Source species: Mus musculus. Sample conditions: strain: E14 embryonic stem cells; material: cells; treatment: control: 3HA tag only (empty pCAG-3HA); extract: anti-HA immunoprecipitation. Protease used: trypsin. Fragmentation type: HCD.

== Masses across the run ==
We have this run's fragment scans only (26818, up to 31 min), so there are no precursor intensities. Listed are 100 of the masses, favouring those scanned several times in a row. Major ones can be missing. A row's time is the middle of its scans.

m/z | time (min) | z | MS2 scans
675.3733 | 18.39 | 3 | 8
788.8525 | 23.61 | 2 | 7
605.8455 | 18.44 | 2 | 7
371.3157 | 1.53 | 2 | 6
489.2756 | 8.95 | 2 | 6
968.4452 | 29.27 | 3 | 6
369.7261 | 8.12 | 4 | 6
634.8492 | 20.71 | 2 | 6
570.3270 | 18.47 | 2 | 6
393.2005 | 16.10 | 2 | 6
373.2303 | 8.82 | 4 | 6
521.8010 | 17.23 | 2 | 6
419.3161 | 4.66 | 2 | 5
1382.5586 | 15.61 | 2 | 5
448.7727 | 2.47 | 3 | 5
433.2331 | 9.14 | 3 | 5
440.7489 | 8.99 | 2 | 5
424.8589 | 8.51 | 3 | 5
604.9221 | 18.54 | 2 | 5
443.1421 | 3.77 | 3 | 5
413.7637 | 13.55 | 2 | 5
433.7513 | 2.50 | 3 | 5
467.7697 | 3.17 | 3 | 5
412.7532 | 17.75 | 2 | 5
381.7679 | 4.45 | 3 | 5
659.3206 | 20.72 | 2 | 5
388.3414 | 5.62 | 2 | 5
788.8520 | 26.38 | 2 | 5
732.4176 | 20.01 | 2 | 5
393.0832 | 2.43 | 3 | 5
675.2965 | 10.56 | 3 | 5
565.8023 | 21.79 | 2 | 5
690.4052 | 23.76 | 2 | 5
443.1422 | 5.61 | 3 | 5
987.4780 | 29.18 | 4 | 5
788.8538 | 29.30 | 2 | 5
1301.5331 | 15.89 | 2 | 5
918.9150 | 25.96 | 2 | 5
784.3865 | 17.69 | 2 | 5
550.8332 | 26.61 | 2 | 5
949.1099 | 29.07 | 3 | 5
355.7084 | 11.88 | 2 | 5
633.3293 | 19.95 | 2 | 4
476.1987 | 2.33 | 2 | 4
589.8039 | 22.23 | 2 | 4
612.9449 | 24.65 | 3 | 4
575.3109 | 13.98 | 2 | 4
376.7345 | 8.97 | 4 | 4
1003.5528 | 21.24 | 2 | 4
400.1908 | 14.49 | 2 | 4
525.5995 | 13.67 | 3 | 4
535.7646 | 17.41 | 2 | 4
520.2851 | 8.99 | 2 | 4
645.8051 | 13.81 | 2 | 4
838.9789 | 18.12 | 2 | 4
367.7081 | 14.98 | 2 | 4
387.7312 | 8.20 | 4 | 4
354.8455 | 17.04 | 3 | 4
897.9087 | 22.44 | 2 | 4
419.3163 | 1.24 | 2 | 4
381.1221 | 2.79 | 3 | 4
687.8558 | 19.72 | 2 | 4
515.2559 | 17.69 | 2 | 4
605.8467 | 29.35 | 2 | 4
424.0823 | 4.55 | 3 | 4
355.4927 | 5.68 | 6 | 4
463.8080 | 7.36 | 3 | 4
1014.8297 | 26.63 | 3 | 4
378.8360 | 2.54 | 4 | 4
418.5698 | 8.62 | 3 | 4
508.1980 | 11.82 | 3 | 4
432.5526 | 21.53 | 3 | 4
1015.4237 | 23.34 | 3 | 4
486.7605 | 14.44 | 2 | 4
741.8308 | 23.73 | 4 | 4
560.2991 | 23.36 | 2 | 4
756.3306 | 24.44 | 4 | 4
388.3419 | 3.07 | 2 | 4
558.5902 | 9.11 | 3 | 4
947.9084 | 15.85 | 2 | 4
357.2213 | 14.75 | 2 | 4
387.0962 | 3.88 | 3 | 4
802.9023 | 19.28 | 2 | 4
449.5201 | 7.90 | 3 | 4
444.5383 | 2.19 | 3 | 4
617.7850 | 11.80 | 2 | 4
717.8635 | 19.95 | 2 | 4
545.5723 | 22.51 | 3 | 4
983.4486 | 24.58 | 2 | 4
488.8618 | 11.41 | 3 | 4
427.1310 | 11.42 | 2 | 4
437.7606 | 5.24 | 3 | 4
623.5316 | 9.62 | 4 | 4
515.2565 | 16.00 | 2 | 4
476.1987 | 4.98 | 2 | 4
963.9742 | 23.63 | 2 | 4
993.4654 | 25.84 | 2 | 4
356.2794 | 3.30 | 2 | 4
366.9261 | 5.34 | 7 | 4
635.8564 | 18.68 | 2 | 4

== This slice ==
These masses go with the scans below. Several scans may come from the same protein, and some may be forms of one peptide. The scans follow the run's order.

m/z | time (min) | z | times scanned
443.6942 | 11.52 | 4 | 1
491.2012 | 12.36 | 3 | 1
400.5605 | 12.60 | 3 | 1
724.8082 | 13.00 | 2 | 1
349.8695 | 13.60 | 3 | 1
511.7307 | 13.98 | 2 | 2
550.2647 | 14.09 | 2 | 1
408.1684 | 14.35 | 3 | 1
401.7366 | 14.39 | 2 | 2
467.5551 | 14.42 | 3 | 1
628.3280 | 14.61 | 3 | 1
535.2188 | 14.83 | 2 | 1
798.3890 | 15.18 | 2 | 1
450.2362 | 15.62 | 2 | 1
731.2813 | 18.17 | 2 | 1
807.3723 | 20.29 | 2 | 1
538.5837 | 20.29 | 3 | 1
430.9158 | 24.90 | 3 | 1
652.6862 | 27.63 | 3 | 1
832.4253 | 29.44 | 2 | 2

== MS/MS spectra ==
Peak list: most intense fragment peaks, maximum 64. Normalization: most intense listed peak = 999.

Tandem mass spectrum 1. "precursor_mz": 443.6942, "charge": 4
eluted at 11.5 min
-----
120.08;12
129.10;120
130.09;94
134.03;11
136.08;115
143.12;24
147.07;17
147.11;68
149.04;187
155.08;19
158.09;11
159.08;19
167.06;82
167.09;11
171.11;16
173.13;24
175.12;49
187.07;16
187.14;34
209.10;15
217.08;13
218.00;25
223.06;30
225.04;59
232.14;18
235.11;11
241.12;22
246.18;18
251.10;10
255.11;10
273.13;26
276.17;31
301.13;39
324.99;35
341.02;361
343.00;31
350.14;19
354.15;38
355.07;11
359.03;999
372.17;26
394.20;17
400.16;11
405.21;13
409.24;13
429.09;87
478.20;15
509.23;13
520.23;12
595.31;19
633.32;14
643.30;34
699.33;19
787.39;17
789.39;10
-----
Peaks accounted for:
| m/z | ion |
|---|---|
| 147.11 | y1 +K |
| 246.18 | y2 +V |
| 409.24 | y3 +Y |
| 595.31 | y5 +AD |
| 789.39 | y7 +GH |
| 301.13 | b2 +HY |
| 372.17 | b3 +A |
| 509.23 | b4 +H |
| 255.11 | b4(2+) |
| 129.10 | y1-H2O |
| 130.09 | y1-NH3 |
| 354.15 | b3-H2O |
| 273.13 | a2 |
| 136.08 | immonium Y |
Peptide: HYAHTDC[+58.0055]PGHADYVK
Confidence: good, 90%
From: Elongation factor Tu, mitochondrial (Tufm, Q8BFR5)

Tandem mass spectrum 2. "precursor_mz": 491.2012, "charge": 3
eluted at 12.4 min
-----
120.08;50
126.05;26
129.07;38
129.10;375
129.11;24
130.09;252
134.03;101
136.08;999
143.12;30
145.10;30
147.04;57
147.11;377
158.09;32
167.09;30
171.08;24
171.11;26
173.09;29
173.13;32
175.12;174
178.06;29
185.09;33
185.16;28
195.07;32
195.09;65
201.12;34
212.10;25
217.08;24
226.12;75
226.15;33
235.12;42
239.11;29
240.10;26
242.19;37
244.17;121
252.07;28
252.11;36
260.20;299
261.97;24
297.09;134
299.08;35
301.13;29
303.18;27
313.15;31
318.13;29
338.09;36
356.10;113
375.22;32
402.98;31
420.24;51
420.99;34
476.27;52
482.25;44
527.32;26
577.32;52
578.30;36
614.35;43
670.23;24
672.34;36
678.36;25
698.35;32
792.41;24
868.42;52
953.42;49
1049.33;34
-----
Peaks accounted for:
| m/z | ion |
|---|---|
| 147.11 | y1 +K |
| 260.20 | y2 +I |
| 375.22 | y3 +D |
| 476.27 | y4 +T |
| 577.32 | y5 +T |
| 678.36 | y6 +T |
| 792.41 | y7 +N |
| 953.42 | y8 +C[+58.0055] |
| 129.10 | y1-H2O |
| 130.09 | y1-NH3 |
| 242.19 | y2-H2O |
| 297.09 | a2 |
| 167.09 | int(GH-CO) |
| 195.09 | int(GH) |
| 217.08 | int(TD) |
| 299.08 | int(HC[+58.0055]) |
| 318.13 | int(TTD) |
| 356.10 | int(C[+58.0055]GH) |
| 136.08 | immonium Y |
Peptide: YC[+58.0055]GHC[+58.0055]NTTTDIK
Confidence: good, 90%
From: WD and tetratricopeptide repeats protein 1 (Wdtc1, Q80ZK9)

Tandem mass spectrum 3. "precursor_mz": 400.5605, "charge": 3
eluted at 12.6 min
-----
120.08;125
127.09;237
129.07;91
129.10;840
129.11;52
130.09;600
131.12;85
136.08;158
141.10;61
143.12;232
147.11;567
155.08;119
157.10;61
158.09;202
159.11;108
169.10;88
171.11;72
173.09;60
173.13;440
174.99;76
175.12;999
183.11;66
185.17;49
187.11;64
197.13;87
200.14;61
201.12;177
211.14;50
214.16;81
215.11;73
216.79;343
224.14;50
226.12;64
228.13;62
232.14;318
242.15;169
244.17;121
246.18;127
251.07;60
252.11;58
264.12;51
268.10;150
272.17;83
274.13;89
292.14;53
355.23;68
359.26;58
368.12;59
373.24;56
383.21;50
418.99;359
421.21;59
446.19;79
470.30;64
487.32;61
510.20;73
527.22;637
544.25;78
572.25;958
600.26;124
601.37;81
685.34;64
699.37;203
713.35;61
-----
Peaks accounted for:
| m/z | ion |
|---|---|
| 147.11 | y1 +K |
| 246.18 | y2 +V |
| 359.26 | y3 +I |
| 487.32 | y4 +Q |
| 244.17 | y4(2+) |
| 155.08 | b2 +GP |
| 292.14 | b3 +H |
| 600.26 | b6 +NGH |
| 713.35 | b7 +I |
| 421.21 | b8(2+) +Q |
| 129.10 | y1-H2O |
| 130.09 | y1-NH3 |
| 470.30 | y4-NH3 |
| 274.13 | b3-H2O |
| 127.09 | a2 |
| 355.23 | int(IQI) |
| 446.19 | int(HNGH) |
Peptide: GPHNGHIQIVK
Confidence: firm, 99%
From: F-box only protein 31 (Fbxo31, Q3TQF0)

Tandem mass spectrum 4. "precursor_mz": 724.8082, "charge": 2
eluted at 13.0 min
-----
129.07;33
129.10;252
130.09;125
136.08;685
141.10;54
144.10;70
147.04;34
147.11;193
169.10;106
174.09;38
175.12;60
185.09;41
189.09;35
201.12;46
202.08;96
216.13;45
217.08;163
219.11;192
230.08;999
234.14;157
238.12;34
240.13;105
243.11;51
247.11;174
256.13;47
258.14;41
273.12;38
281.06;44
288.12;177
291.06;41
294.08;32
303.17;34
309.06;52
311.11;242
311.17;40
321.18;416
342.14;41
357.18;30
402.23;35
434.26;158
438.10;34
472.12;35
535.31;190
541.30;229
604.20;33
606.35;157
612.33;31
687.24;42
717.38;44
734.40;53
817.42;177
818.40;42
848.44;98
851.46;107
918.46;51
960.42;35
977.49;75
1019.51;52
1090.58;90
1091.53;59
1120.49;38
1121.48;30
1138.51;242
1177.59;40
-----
Peaks accounted for:
| m/z | ion |
|---|---|
| 147.11 | y1 +K |
| 234.14 | y2 +S |
| 321.18 | y3 +S |
| 434.26 | y4 +I |
| 535.31 | y5 +T |
| 606.35 | y6 +A |
| 734.40 | y7 +Q |
| 848.44 | y8 +N |
| 977.49 | y9 +E |
| 1138.51 | y10 +C[+58.0055] |
| 311.11 | b2 +YM[+15.9949] |
| 472.12 | b3 +C[+58.0055] |
| 129.10 | y1-H2O |
| 130.09 | y1-NH3 |
| 216.13 | y2-H2O |
| 303.17 | y3-H2O |
| 717.38 | y7-NH3 |
| 1120.49 | y10-H2O |
| 1121.48 | y10-NH3 |
| 247.11 | b2-CH4SO |
| 201.12 | int(IS) |
| 243.11 | int(NQ) |
| 281.06 | int(M[+15.9949]C[+58.0055]-CO) |
| 291.06 | int(C[+58.0055]E) |
| 309.06 | int(M[+15.9949]C[+58.0055]) |
| 438.10 | int(M[+15.9949]C[+58.0055]E) |
| 136.08 | immonium Y |
Peptide: YM[+15.9949]C[+58.0055]ENQATISSK
Confidence: good, 90%
From: Albumin (Alb, P07724)
Another precursor seems to contribute: SEAAPAAPAAAPPAEK [z=2] - b2 217.08, b3 288.12, y5 541.30, y6 612.33, y9 851.46

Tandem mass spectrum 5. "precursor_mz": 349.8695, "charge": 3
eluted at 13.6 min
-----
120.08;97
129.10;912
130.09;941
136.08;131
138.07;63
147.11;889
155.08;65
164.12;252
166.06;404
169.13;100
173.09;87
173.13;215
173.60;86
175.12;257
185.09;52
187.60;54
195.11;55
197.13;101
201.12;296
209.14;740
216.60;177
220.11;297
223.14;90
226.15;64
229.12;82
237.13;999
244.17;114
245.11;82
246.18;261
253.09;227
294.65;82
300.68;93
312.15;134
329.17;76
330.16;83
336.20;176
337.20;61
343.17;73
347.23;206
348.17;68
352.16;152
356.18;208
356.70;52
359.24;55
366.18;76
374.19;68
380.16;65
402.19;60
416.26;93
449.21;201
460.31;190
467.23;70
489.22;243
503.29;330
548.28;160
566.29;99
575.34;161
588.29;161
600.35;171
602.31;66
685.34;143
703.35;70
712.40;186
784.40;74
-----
Peaks accounted for:
| m/z | ion |
|---|---|
| 147.11 | y1 +K |
| 246.18 | y2 +V |
| 347.23 | y3 +T |
| 460.31 | y4 +L |
| 575.34 | y5 +D |
| 712.40 | y6 +H |
| 356.70 | y6(2+) |
| 237.13 | b2 +VH |
| 336.20 | b3 +V |
| 588.29 | b5 +HD |
| 294.65 | b5(2+) |
| 129.10 | y1-H2O |
| 130.09 | y1-NH3 |
| 784.40 | b7-H2O |
| 209.14 | a2 |
| 173.13 | int(TV-CO) |
| 201.12 | int(TV) |
| 229.12 | int(DL) |
| 253.09 | int(HD) |
| 312.15 | int(DLT-H2O) |
| 330.16 | int(DLT) |
| 352.16 | int(VHD) |
| 366.18 | int(HDL) |
| 374.19 | int(HVH) |
| 467.23 | int(HDLT) |
| 489.22 | int(HVHD) |
Peptide: VHVHDLTVK
Confidence: firm, 99%
From: WD and tetratricopeptide repeats protein 1 (Wdtc1, Q80ZK9)

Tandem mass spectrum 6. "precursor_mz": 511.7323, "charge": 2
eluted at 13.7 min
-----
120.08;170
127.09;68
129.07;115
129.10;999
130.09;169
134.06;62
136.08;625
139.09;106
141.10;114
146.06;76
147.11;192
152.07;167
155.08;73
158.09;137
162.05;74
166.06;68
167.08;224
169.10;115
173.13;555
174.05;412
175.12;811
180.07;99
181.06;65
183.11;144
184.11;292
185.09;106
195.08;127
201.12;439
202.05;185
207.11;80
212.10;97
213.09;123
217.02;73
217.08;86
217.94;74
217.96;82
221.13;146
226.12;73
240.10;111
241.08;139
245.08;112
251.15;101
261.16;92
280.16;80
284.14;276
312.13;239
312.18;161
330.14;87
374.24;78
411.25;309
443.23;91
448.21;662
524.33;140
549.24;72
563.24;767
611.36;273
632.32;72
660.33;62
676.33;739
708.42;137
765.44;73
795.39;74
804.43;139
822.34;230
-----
Peaks accounted for:
| m/z | ion |
|---|---|
| 175.12 | y1 +R |
| 549.24 | y4 +NVC[+58.0055] |
| 822.34 | y7 +GTD |
| 201.12 | b2 +SI |
| 158.09 | y1-NH3 |
| 183.11 | b2-H2O |
| 173.13 | a2 |
Peptide: SIGTDNVC[+58.0055]R
Confidence: good, 90%
From: Importin-11 (Ipo11, Q8K2V6)

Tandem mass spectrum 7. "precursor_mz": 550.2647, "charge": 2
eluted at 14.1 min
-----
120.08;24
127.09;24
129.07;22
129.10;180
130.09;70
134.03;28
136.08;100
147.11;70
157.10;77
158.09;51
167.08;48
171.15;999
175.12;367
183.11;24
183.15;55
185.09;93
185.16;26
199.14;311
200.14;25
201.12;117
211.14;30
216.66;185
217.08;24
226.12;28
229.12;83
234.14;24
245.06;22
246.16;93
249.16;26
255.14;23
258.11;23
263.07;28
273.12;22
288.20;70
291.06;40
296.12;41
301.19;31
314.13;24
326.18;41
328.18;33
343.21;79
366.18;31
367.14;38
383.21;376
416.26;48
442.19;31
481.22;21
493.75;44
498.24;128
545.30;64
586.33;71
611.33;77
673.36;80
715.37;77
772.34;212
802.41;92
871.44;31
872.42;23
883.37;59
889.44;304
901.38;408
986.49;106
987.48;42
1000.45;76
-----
Peaks accounted for:
| m/z | ion |
|---|---|
| 175.12 | y1 +R |
| 246.16 | y2 +A |
| 383.21 | y3 +H |
| 498.24 | y4 +D |
| 611.33 | y5 +L |
| 772.34 | y6 +C[+58.0055] |
| 901.38 | y7 +E |
| 1000.45 | y8 +V |
| 199.14 | b2 +VV |
| 328.18 | b3 +E |
| 158.09 | y1-NH3 |
| 481.22 | y4-NH3 |
| 883.37 | y7-H2O |
| 442.19 | y7-H2O(2+) |
| 171.15 | a2 |
| 201.12 | int(VE-CO) |
| 229.12 | int(VE) |
| 263.07 | int(EC[+58.0055]-CO) |
| 291.06 | int(EC[+58.0055]) |
Peptide: VVEC[+58.0055]LDHAR
Confidence: good, 90%
From: Dual specificity protein kinase CLK3 (Clk3, O35492)
Another precursor seems to contribute: IPSEQEQLR [z=2] - b2 211.14, y2 288.20, y3 416.26, y4 545.30, y5 673.36, y6 802.41, y7 889.44, y8 986.49

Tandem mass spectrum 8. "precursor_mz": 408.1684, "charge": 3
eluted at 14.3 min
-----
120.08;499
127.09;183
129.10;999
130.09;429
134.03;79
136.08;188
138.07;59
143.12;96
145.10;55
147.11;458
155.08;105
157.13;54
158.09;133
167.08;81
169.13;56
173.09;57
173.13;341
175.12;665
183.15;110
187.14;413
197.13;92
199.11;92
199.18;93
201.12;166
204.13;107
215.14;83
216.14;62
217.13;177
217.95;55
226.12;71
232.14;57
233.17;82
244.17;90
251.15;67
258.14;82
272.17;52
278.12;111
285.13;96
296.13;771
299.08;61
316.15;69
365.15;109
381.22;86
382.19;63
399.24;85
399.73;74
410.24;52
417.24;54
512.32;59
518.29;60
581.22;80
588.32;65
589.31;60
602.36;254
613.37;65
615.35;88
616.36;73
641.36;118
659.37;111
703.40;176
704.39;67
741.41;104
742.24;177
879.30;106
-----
Peaks accounted for:
| m/z | ion |
|---|---|
| 147.11 | y1 +K |
| 204.13 | y2 +G |
| 365.15 | y3 +C[+58.0055] |
| 581.22 | y5 +SE |
| 742.24 | y6 +C[+58.0055] |
| 879.30 | y7 +H |
| 197.13 | b2 +VP |
| 129.10 | y1-H2O |
| 130.09 | y1-NH3 |
| 169.13 | a2 |
| 382.19 | int(PFH) |
| 120.08 | immonium F |
Peptide: VPFHC[+58.0055]SEC[+58.0055]GK
Confidence: good, 90%
From: Flt3-interacting zinc finger protein 1 (Fiz1, Q9WTJ4)

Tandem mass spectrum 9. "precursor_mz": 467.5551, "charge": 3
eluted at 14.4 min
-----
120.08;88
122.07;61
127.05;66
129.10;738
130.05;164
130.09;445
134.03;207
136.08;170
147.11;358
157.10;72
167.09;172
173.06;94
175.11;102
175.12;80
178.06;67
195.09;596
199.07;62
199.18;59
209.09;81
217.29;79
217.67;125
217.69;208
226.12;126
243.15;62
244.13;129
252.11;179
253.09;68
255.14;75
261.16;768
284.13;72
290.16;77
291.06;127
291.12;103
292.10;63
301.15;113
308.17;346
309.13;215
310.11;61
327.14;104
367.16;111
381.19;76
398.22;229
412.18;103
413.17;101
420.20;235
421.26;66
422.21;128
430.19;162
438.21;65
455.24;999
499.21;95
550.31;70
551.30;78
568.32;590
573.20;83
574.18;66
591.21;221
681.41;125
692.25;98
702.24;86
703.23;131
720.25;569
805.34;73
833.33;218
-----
Peaks accounted for:
| m/z | ion |
|---|---|
| 147.11 | y1 +K |
| 261.16 | y2 +N |
| 398.22 | y3 +H |
| 455.24 | y4 +G |
| 568.32 | y5 +L |
| 681.41 | y6 +L |
| 301.15 | b3 +KGD |
| 430.19 | b4 +E |
| 591.21 | b5 +C[+58.0055] |
| 720.25 | b6 +E |
| 833.33 | b7 +L |
| 129.10 | y1-H2O |
| 130.09 | y1-NH3 |
| 243.15 | y2-H2O |
| 244.13 | y2-NH3 |
| 381.19 | y3-NH3 |
| 438.21 | y4-NH3 |
| 284.13 | b3-NH3 |
| 412.18 | b4-H2O |
| 413.17 | b4-NH3 |
| 573.20 | b5-H2O |
| 574.18 | b5-NH3 |
| 702.24 | b6-H2O |
| 703.23 | b6-NH3 |
| 692.25 | a6 |
| 805.34 | a7 |
| 167.09 | int(GH-CO) |
| 173.06 | int(GD) |
| 195.09 | int(GH) |
| 252.11 | int(HN) |
| 291.06 | int(EC[+58.0055]) |
| 308.17 | int(LGH) |
| 309.13 | int(GHN) |
| 421.26 | int(LLGH) |
| 422.21 | int(LGHN) |
Peptide: KGDEC[+58.0055]ELLGHNK
Confidence: good, 90%
From: Elongation factor Tu, mitochondrial (Tufm, Q8BFR5)

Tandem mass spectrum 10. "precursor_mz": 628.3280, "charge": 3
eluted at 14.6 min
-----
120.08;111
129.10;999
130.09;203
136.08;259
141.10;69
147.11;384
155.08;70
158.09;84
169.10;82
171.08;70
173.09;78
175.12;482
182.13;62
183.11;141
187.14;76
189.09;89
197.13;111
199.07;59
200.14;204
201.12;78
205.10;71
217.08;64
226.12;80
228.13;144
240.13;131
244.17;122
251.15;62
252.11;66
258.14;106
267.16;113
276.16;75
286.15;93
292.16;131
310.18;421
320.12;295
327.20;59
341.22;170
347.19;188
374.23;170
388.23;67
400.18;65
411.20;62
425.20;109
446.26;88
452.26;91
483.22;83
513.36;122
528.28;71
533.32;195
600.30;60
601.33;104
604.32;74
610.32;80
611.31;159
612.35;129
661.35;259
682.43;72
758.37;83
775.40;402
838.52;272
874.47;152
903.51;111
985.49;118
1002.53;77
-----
Peaks accounted for: no assignments
Peptide: no confident match

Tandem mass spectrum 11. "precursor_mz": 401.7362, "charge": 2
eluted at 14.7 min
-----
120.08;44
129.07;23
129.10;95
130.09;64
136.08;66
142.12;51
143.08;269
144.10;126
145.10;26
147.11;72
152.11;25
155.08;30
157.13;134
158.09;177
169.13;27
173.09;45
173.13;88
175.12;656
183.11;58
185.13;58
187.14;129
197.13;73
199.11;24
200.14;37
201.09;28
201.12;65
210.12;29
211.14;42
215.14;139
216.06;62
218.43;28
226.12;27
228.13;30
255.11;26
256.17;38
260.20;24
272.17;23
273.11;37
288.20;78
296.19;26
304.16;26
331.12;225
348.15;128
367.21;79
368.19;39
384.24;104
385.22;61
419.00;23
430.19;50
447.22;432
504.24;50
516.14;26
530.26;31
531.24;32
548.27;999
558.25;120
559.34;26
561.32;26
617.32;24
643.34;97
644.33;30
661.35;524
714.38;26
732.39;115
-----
Peaks accounted for:
| m/z | ion |
|---|---|
| 175.12 | y1 +R |
| 200.14 | b2 +KA |
| 385.22 | b4 +GQ |
| 158.09 | y1-NH3 |
| 183.11 | b2-NH3 |
| 367.21 | b4-H2O |
| 368.19 | b4-NH3 |
Peptide: KAGQSRR
Confidence: speculative, 35%
Close rivals: ATAAEVLK [speculative, 15%]; KAGQELR selected as M+1 [speculative, 10%]
From: Piezo-type mechanosensitive ion channel component 1 (Piezo1, E2JF22), if the peptide is right

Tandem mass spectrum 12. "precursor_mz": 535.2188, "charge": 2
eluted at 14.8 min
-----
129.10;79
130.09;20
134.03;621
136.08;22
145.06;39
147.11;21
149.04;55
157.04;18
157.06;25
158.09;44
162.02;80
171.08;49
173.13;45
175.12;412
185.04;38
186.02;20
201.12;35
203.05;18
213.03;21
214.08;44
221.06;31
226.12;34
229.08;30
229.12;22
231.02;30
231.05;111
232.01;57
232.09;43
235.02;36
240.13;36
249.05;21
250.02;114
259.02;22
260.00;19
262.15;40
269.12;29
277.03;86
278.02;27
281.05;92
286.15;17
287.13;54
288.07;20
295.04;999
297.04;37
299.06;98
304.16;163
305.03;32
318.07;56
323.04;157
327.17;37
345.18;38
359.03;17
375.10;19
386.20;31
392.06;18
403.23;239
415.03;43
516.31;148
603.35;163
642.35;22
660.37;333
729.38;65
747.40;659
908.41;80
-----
Peaks accounted for:
| m/z | ion |
|---|---|
| 175.12 | y1 +R |
| 304.16 | y2 +E |
| 403.23 | y3 +V |
| 516.31 | y4 +L |
| 603.35 | y5 +S |
| 660.37 | y6 +G |
| 747.40 | y7 +S |
| 908.41 | y8 +C[+58.0055] |
| 323.04 | b2 +C[+58.0055]C[+58.0055] |
| 158.09 | y1-NH3 |
| 286.15 | y2-H2O |
| 287.13 | y2-NH3 |
| 386.20 | y3-NH3 |
| 642.35 | y6-H2O |
| 729.38 | y7-H2O |
| 305.03 | b2-H2O |
| 392.06 | b3-H2O |
| 134.03 | a1 |
| 295.04 | a2 |
| 145.06 | int(SG) |
| 173.13 | int(SL-CO) |
| 201.12 | int(SL) |
| 214.08 | int(SGS-H2O) |
| 221.06 | int(C[+58.0055]S-CO) |
| 229.12 | int(VE) |
| 232.09 | int(SGS) |
| 249.05 | int(C[+58.0055]S) |
| 345.18 | int(SGSL) |
Peptide: C[+58.0055]C[+58.0055]SGSLVER
Confidence: good, 90%
From: Albumin (Alb, P07724)

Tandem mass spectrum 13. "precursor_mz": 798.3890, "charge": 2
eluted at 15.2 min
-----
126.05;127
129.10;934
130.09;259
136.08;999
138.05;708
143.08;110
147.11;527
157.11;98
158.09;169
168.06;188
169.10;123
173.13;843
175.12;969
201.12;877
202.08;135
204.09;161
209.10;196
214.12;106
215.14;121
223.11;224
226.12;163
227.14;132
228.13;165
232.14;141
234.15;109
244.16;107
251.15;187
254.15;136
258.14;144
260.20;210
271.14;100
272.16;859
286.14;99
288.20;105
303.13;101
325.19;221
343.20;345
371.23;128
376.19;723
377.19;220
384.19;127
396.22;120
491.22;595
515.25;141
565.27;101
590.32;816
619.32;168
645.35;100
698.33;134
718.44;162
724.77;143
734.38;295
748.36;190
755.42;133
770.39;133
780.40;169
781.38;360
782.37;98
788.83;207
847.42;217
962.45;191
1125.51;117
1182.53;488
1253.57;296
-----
Peaks accounted for: no assignments
Peptide: no peptide assigned

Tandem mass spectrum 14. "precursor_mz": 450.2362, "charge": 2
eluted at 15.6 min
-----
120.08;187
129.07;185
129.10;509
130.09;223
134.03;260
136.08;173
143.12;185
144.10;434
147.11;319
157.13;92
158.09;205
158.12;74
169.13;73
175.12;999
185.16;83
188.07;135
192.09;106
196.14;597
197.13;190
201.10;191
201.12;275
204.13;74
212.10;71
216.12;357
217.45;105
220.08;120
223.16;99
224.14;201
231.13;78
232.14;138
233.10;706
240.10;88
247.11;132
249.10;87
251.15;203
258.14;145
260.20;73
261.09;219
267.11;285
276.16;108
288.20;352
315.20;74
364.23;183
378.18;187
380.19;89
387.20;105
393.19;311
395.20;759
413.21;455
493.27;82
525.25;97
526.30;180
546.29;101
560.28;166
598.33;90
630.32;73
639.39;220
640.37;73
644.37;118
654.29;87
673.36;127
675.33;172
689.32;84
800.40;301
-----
Peaks accounted for:
| m/z | ion |
|---|---|
| 147.11 | y1 +K |
| 276.16 | y2 +E |
| 413.21 | y3 +H |
| 639.39 | y5 +LL |
| 800.40 | y6 +C[+58.0055] |
| 261.09 | b2 +VC[+58.0055] |
| 129.10 | y1-H2O |
| 130.09 | y1-NH3 |
| 258.14 | y2-H2O |
| 395.20 | y3-H2O |
| 233.10 | a2 |
| 364.23 | int(LLH) |
| 380.19 | int(LHE) |
| 493.27 | int(LLHE) |
| 525.25 | int(C[+58.0055]LLH) |
Peptide: VC[+58.0055]LLHEK
Confidence: good, 90%
From: Albumin (Alb, P07724)

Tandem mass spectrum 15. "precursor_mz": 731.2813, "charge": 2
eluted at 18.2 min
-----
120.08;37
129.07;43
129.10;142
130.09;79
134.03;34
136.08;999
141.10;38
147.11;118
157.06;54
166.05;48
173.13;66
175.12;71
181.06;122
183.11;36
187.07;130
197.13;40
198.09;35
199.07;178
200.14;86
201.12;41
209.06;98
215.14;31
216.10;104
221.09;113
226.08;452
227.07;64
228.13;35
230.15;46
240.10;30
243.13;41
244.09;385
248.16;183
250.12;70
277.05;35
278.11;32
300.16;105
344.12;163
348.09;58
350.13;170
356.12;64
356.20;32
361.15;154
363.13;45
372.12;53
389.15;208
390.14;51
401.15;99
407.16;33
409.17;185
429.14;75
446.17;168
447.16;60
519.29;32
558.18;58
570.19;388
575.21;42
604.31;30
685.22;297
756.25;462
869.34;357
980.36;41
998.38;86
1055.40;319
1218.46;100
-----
Peaks accounted for:
| m/z | ion |
|---|---|
| 147.11 | y1 +K |
| 248.16 | y2 +T |
| 409.17 | y3 +C[+58.0055] |
| 570.19 | y4 +C[+58.0055] |
| 685.22 | y5 +D |
| 756.25 | y6 +A |
| 869.34 | y7 +L |
| 998.38 | y8 +E |
| 1055.40 | y9 +G |
| 1218.46 | y10 +Y |
| 244.09 | b2 +EN |
| 407.16 | b3 +Y |
| 129.10 | y1-H2O |
| 130.09 | y1-NH3 |
| 230.15 | y2-H2O |
| 980.36 | y8-H2O |
| 226.08 | b2-H2O |
| 227.07 | b2-NH3 |
| 389.15 | b3-H2O |
| 446.17 | b4-H2O |
| 575.21 | b5-H2O |
| 216.10 | a2 |
| 187.07 | int(GE) |
| 215.14 | int(EL-CO) |
| 221.09 | int(YG) |
| 243.13 | int(EL) |
| 250.12 | int(NY-CO) |
| 277.05 | int(DC[+58.0055]) |
| 278.11 | int(NY) |
| 300.16 | int(GEL) |
| 348.09 | int(ADC[+58.0055]) |
| 350.13 | int(YGE) |
| 136.08 | immonium Y |
Peptide: ENYGELADC[+58.0055]C[+58.0055]TK
Confidence: good, 90%
From: Albumin (Alb, P07724)

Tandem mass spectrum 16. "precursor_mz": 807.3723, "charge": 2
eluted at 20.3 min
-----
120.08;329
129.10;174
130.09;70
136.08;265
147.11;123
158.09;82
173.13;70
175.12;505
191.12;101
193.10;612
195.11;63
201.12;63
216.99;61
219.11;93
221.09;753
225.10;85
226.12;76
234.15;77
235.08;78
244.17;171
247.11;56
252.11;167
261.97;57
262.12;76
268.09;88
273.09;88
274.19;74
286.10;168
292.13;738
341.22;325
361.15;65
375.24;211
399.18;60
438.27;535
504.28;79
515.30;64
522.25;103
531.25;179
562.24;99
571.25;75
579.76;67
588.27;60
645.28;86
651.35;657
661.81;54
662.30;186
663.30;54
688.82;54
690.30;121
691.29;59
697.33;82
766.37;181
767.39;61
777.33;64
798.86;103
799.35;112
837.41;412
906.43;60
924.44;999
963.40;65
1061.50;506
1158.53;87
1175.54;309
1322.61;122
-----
Peaks accounted for:
| m/z | ion |
|---|---|
| 175.12 | y1 +R |
| 274.19 | y2 +V |
| 375.24 | y3 +T |
| 504.28 | y4 +E |
| 651.35 | y5 +F |
| 766.37 | y6 +D |
| 837.41 | y7 +A |
| 924.44 | y8 +S |
| 1061.50 | y9 +H |
| 531.25 | y9(2+) |
| 1175.54 | y10 +N |
| 588.27 | y10(2+) |
| 1322.61 | y11 +F |
| 661.81 | y11(2+) |
| 697.33 | y12(2+) +A |
| 221.09 | b2 +GY |
| 292.13 | b3 +A |
| 690.30 | b6 +FNH |
| 777.33 | b7 +S |
| 963.40 | b9 +AD |
| 158.09 | y1-NH3 |
| 906.43 | y8-H2O |
| 522.25 | y9-H2O(2+) |
| 1158.53 | y10-NH3 |
| 579.76 | y10-NH3(2+) |
| 688.82 | y12-NH3(2+) |
| 193.10 | a2 |
| 662.30 | a6 |
| 798.86 | prec-NH3(2+) |
| 173.13 | int(TV-CO) |
| 191.12 | int(AF-CO) |
| 201.12 | int(TV) |
| 219.11 | int(AF) |
| 225.10 | int(HS) |
| 252.11 | int(NH) |
| 262.12 | int(FN) |
| 399.18 | int(FNH) |
| 120.08 | immonium F |
| 136.08 | immonium Y |
| 799.35 | prec-NH3(2+)+i |
Peptide: GYAFNHSADFETVR
Confidence: firm, 99%
From: Actin-related protein 2 (Actr2, P61161)

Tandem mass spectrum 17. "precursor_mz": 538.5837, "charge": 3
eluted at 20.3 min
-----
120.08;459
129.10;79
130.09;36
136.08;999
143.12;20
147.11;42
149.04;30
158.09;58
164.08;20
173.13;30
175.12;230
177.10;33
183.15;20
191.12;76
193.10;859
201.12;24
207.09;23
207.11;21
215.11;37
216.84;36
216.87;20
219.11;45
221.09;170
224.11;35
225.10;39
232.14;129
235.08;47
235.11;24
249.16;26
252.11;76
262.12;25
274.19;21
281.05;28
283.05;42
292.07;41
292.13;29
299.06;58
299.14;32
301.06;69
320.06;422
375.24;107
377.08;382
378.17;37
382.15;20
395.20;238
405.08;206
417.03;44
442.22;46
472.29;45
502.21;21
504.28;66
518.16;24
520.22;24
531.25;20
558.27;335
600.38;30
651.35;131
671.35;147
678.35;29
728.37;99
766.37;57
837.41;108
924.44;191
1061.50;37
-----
Same neutral mass as scan 16, at another charge and at about the same time. Shared peaks include scan 16's y3, y4, y5, y6, y7, y8, y9 and y9(2+).
Peaks accounted for:
| m/z | ion |
|---|---|
| 175.12 | y1 +R |
| 274.19 | y2 +V |
| 375.24 | y3 +T |
| 504.28 | y4 +E |
| 651.35 | y5 +F |
| 766.37 | y6 +D |
| 837.41 | y7 +A |
| 924.44 | y8 +S |
| 1061.50 | y9 +H |
| 531.25 | y9(2+) |
| 221.09 | b2 +GY |
| 292.13 | b3 +A |
| 158.09 | y1-NH3 |
| 193.10 | a2 |
| 173.13 | int(TV-CO) |
| 191.12 | int(AF-CO) |
| 201.12 | int(TV) |
| 207.09 | int(HS-H2O) |
| 207.11 | int(YA-CO) |
| 219.11 | int(AF) |
| 224.11 | int(NH-CO) |
| 225.10 | int(HS) |
| 235.11 | int(YA) |
| 252.11 | int(NH) |
| 262.12 | int(FN) |
| 120.08 | immonium F |
| 136.08 | immonium Y |
Peptide: GYAFNHSADFETVR
Confidence: firm, 99%
From: Actin-related protein 2 (Actr2, P61161)

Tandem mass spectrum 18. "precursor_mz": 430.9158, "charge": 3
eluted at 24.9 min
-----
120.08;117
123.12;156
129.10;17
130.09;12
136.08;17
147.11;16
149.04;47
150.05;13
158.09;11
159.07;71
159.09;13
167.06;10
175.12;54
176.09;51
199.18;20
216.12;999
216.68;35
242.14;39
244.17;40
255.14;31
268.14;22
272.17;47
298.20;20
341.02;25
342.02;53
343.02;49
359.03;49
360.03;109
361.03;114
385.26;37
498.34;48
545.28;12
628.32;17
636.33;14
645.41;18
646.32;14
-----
Peaks accounted for:
| m/z | ion |
|---|---|
| 175.12 | y1 +R |
| 272.17 | y2 +P |
| 385.26 | y3 +L |
| 498.34 | y4 +L |
| 645.41 | y5 +F |
| 545.28 | b4 |
| 158.09 | y1-NH3 |
| 255.14 | y2-NH3 |
| 268.14 | b2-NH3 |
| 628.32 | b5-H2O |
| 120.08 | immonium F |
| 136.08 | immonium Y |
Peptide: QRPYTFLLPR
Confidence: firm, 99%
From: WD and tetratricopeptide repeats protein 1 (Wdtc1, Q80ZK9)

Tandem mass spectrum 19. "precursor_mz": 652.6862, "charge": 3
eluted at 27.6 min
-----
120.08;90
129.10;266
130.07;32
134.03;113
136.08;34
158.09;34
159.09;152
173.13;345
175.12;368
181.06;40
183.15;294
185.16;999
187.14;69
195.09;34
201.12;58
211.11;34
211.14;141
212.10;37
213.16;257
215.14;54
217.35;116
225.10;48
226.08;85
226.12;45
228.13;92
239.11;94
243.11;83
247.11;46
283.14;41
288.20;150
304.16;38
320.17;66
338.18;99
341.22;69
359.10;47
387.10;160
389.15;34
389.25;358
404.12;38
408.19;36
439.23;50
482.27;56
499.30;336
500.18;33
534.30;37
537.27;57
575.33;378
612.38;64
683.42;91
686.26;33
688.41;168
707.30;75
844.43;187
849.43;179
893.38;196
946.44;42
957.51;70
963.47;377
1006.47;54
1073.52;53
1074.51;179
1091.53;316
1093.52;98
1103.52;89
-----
Peaks accounted for:
| m/z | ion |
|---|---|
| 175.12 | y1 +R |
| 288.20 | y2 +L |
| 499.30 | y4 +PN |
| 612.38 | y5 +I |
| 683.42 | y6 +A |
| 844.43 | y7 +C[+58.0055] |
| 957.51 | y8 +L |
| 201.12 | b2 +SL |
| 338.18 | b3 +H |
| 439.23 | b4 +T |
| 158.09 | y1-NH3 |
| 482.27 | y4-NH3 |
| 320.17 | b3-H2O |
| 534.30 | b5-H2O |
| 173.13 | a2 |
| 120.08 | immonium F |
Peptide: SLHTLFGDKLC[+58.0055]AIPNLR
Confidence: good, 90%
From: Albumin (Alb, P07724)

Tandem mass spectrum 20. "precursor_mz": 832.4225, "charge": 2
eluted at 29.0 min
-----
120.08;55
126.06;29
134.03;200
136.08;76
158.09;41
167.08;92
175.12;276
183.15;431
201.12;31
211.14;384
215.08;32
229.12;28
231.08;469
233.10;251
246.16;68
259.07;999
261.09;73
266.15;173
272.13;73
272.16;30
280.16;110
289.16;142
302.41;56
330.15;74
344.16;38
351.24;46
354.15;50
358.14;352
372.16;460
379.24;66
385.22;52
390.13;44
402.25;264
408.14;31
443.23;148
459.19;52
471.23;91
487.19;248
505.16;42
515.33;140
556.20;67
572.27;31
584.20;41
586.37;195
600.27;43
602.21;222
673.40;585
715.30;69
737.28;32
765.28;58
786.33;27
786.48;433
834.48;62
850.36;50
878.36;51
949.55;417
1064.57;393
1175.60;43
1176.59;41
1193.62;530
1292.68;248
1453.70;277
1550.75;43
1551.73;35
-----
Peaks accounted for:
| m/z | ion |
|---|---|
| 175.12 | y1 +R |
| 289.16 | y2 +N |
| 402.25 | y3 +L |
| 515.33 | y4 +I |
| 586.37 | y5 +A |
| 673.40 | y6 +S |
| 786.48 | y7 +L |
| 949.55 | y8 +Y |
| 1064.57 | y9 +D |
| 1193.62 | y10 +E |
| 1292.68 | y11 +V |
| 1453.70 | y12 +C[+58.0055] |
| 1550.75 | y13 +P |
| 211.14 | b2 +LP |
| 372.16 | b3 +C[+58.0055] |
| 471.23 | b4 +V |
| 600.27 | b5 +E |
| 715.30 | b6 +D |
| 878.36 | b7 +Y |
| 158.09 | y1-NH3 |
| 272.13 | y2-NH3 |
| 385.22 | y3-NH3 |
| 1175.60 | y10-H2O |
| 1176.59 | y10-NH3 |
| 354.15 | b3-H2O |
| 183.15 | a2 |
| 443.23 | a4 |
| 572.27 | a5 |
| 850.36 | a7 |
| 201.12 | int(LS) |
| 229.12 | int(VE) |
| 231.08 | int(PC[+58.0055]-CO) |
| 259.07 | int(PC[+58.0055]) |
| 272.16 | int(LSA) |
| 358.14 | int(PC[+58.0055]V) |
| 390.13 | int(C[+58.0055]VE) |
| 408.14 | int(EDY) |
| 487.19 | int(PC[+58.0055]VE) |
| 505.16 | int(C[+58.0055]VED) |
| 602.21 | int(PC[+58.0055]VED) |
| 765.28 | int(PC[+58.0055]VEDY) |
| 136.08 | immonium Y |
Peptide: LPC[+58.0055]VEDYLSAILNR
Confidence: good, 90%
From: Albumin (Alb, P07724)

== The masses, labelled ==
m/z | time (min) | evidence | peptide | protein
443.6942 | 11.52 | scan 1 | HYAHTDC[+58.0055]PGHADYVK | Tufm
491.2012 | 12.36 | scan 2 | YC[+58.0055]GHC[+58.0055]NTTTDIK | Wdtc1
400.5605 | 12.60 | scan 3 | GPHNGHIQIVK | Fbxo31
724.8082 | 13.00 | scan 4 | YM[+15.9949]C[+58.0055]ENQATISSK | Alb
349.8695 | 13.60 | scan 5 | VHVHDLTVK | Wdtc1
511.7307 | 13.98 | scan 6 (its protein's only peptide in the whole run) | SIGTDNVC[+58.0055]R | Ipo11 (rests on one peptide)
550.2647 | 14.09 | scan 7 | VVEC[+58.0055]LDHAR | Clk3
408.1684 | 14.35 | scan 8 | VPFHC[+58.0055]SEC[+58.0055]GK | Fiz1
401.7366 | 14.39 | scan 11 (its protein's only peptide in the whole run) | KAGQSRR (only a guess) | Piezo1, if the peptide is right (rests on one peptide)
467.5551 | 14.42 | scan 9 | KGDEC[+58.0055]ELLGHNK | Tufm
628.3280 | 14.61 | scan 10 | unlabelled | -
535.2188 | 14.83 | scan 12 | C[+58.0055]C[+58.0055]SGSLVER | Alb
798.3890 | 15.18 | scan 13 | unlabelled | -
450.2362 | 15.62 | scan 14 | VC[+58.0055]LLHEK | Alb
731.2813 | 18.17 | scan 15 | ENYGELADC[+58.0055]C[+58.0055]TK | Alb
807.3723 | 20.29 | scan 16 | GYAFNHSADFETVR | Actr2
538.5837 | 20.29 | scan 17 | GYAFNHSADFETVR | Actr2
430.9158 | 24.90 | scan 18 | QRPYTFLLPR | Wdtc1
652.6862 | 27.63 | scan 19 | SLHTLFGDKLC[+58.0055]AIPNLR | Alb
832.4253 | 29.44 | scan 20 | LPC[+58.0055]VEDYLSAILNR | Alb

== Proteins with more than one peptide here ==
- Scans 1 and 9: 2 peptides of Elongation factor Tu, mitochondrial (Tufm, Q8BFR5). These scans cover residues 121-135 and 286-297 of its 452 residues.
- Scans 2, 5 and 18: 3 peptides of WD and tetratricopeptide repeats protein 1 (Wdtc1, Q80ZK9). These scans cover residues 116-124, 301-310 and 530-541 of its 677 residues.
- Scans 4, 12, 14, 15, 19 and 20: 6 peptides of Albumin (Alb, P07724). These scans cover residues 89-117, 287-298, 470-490 and 500-508 of its 608 residues.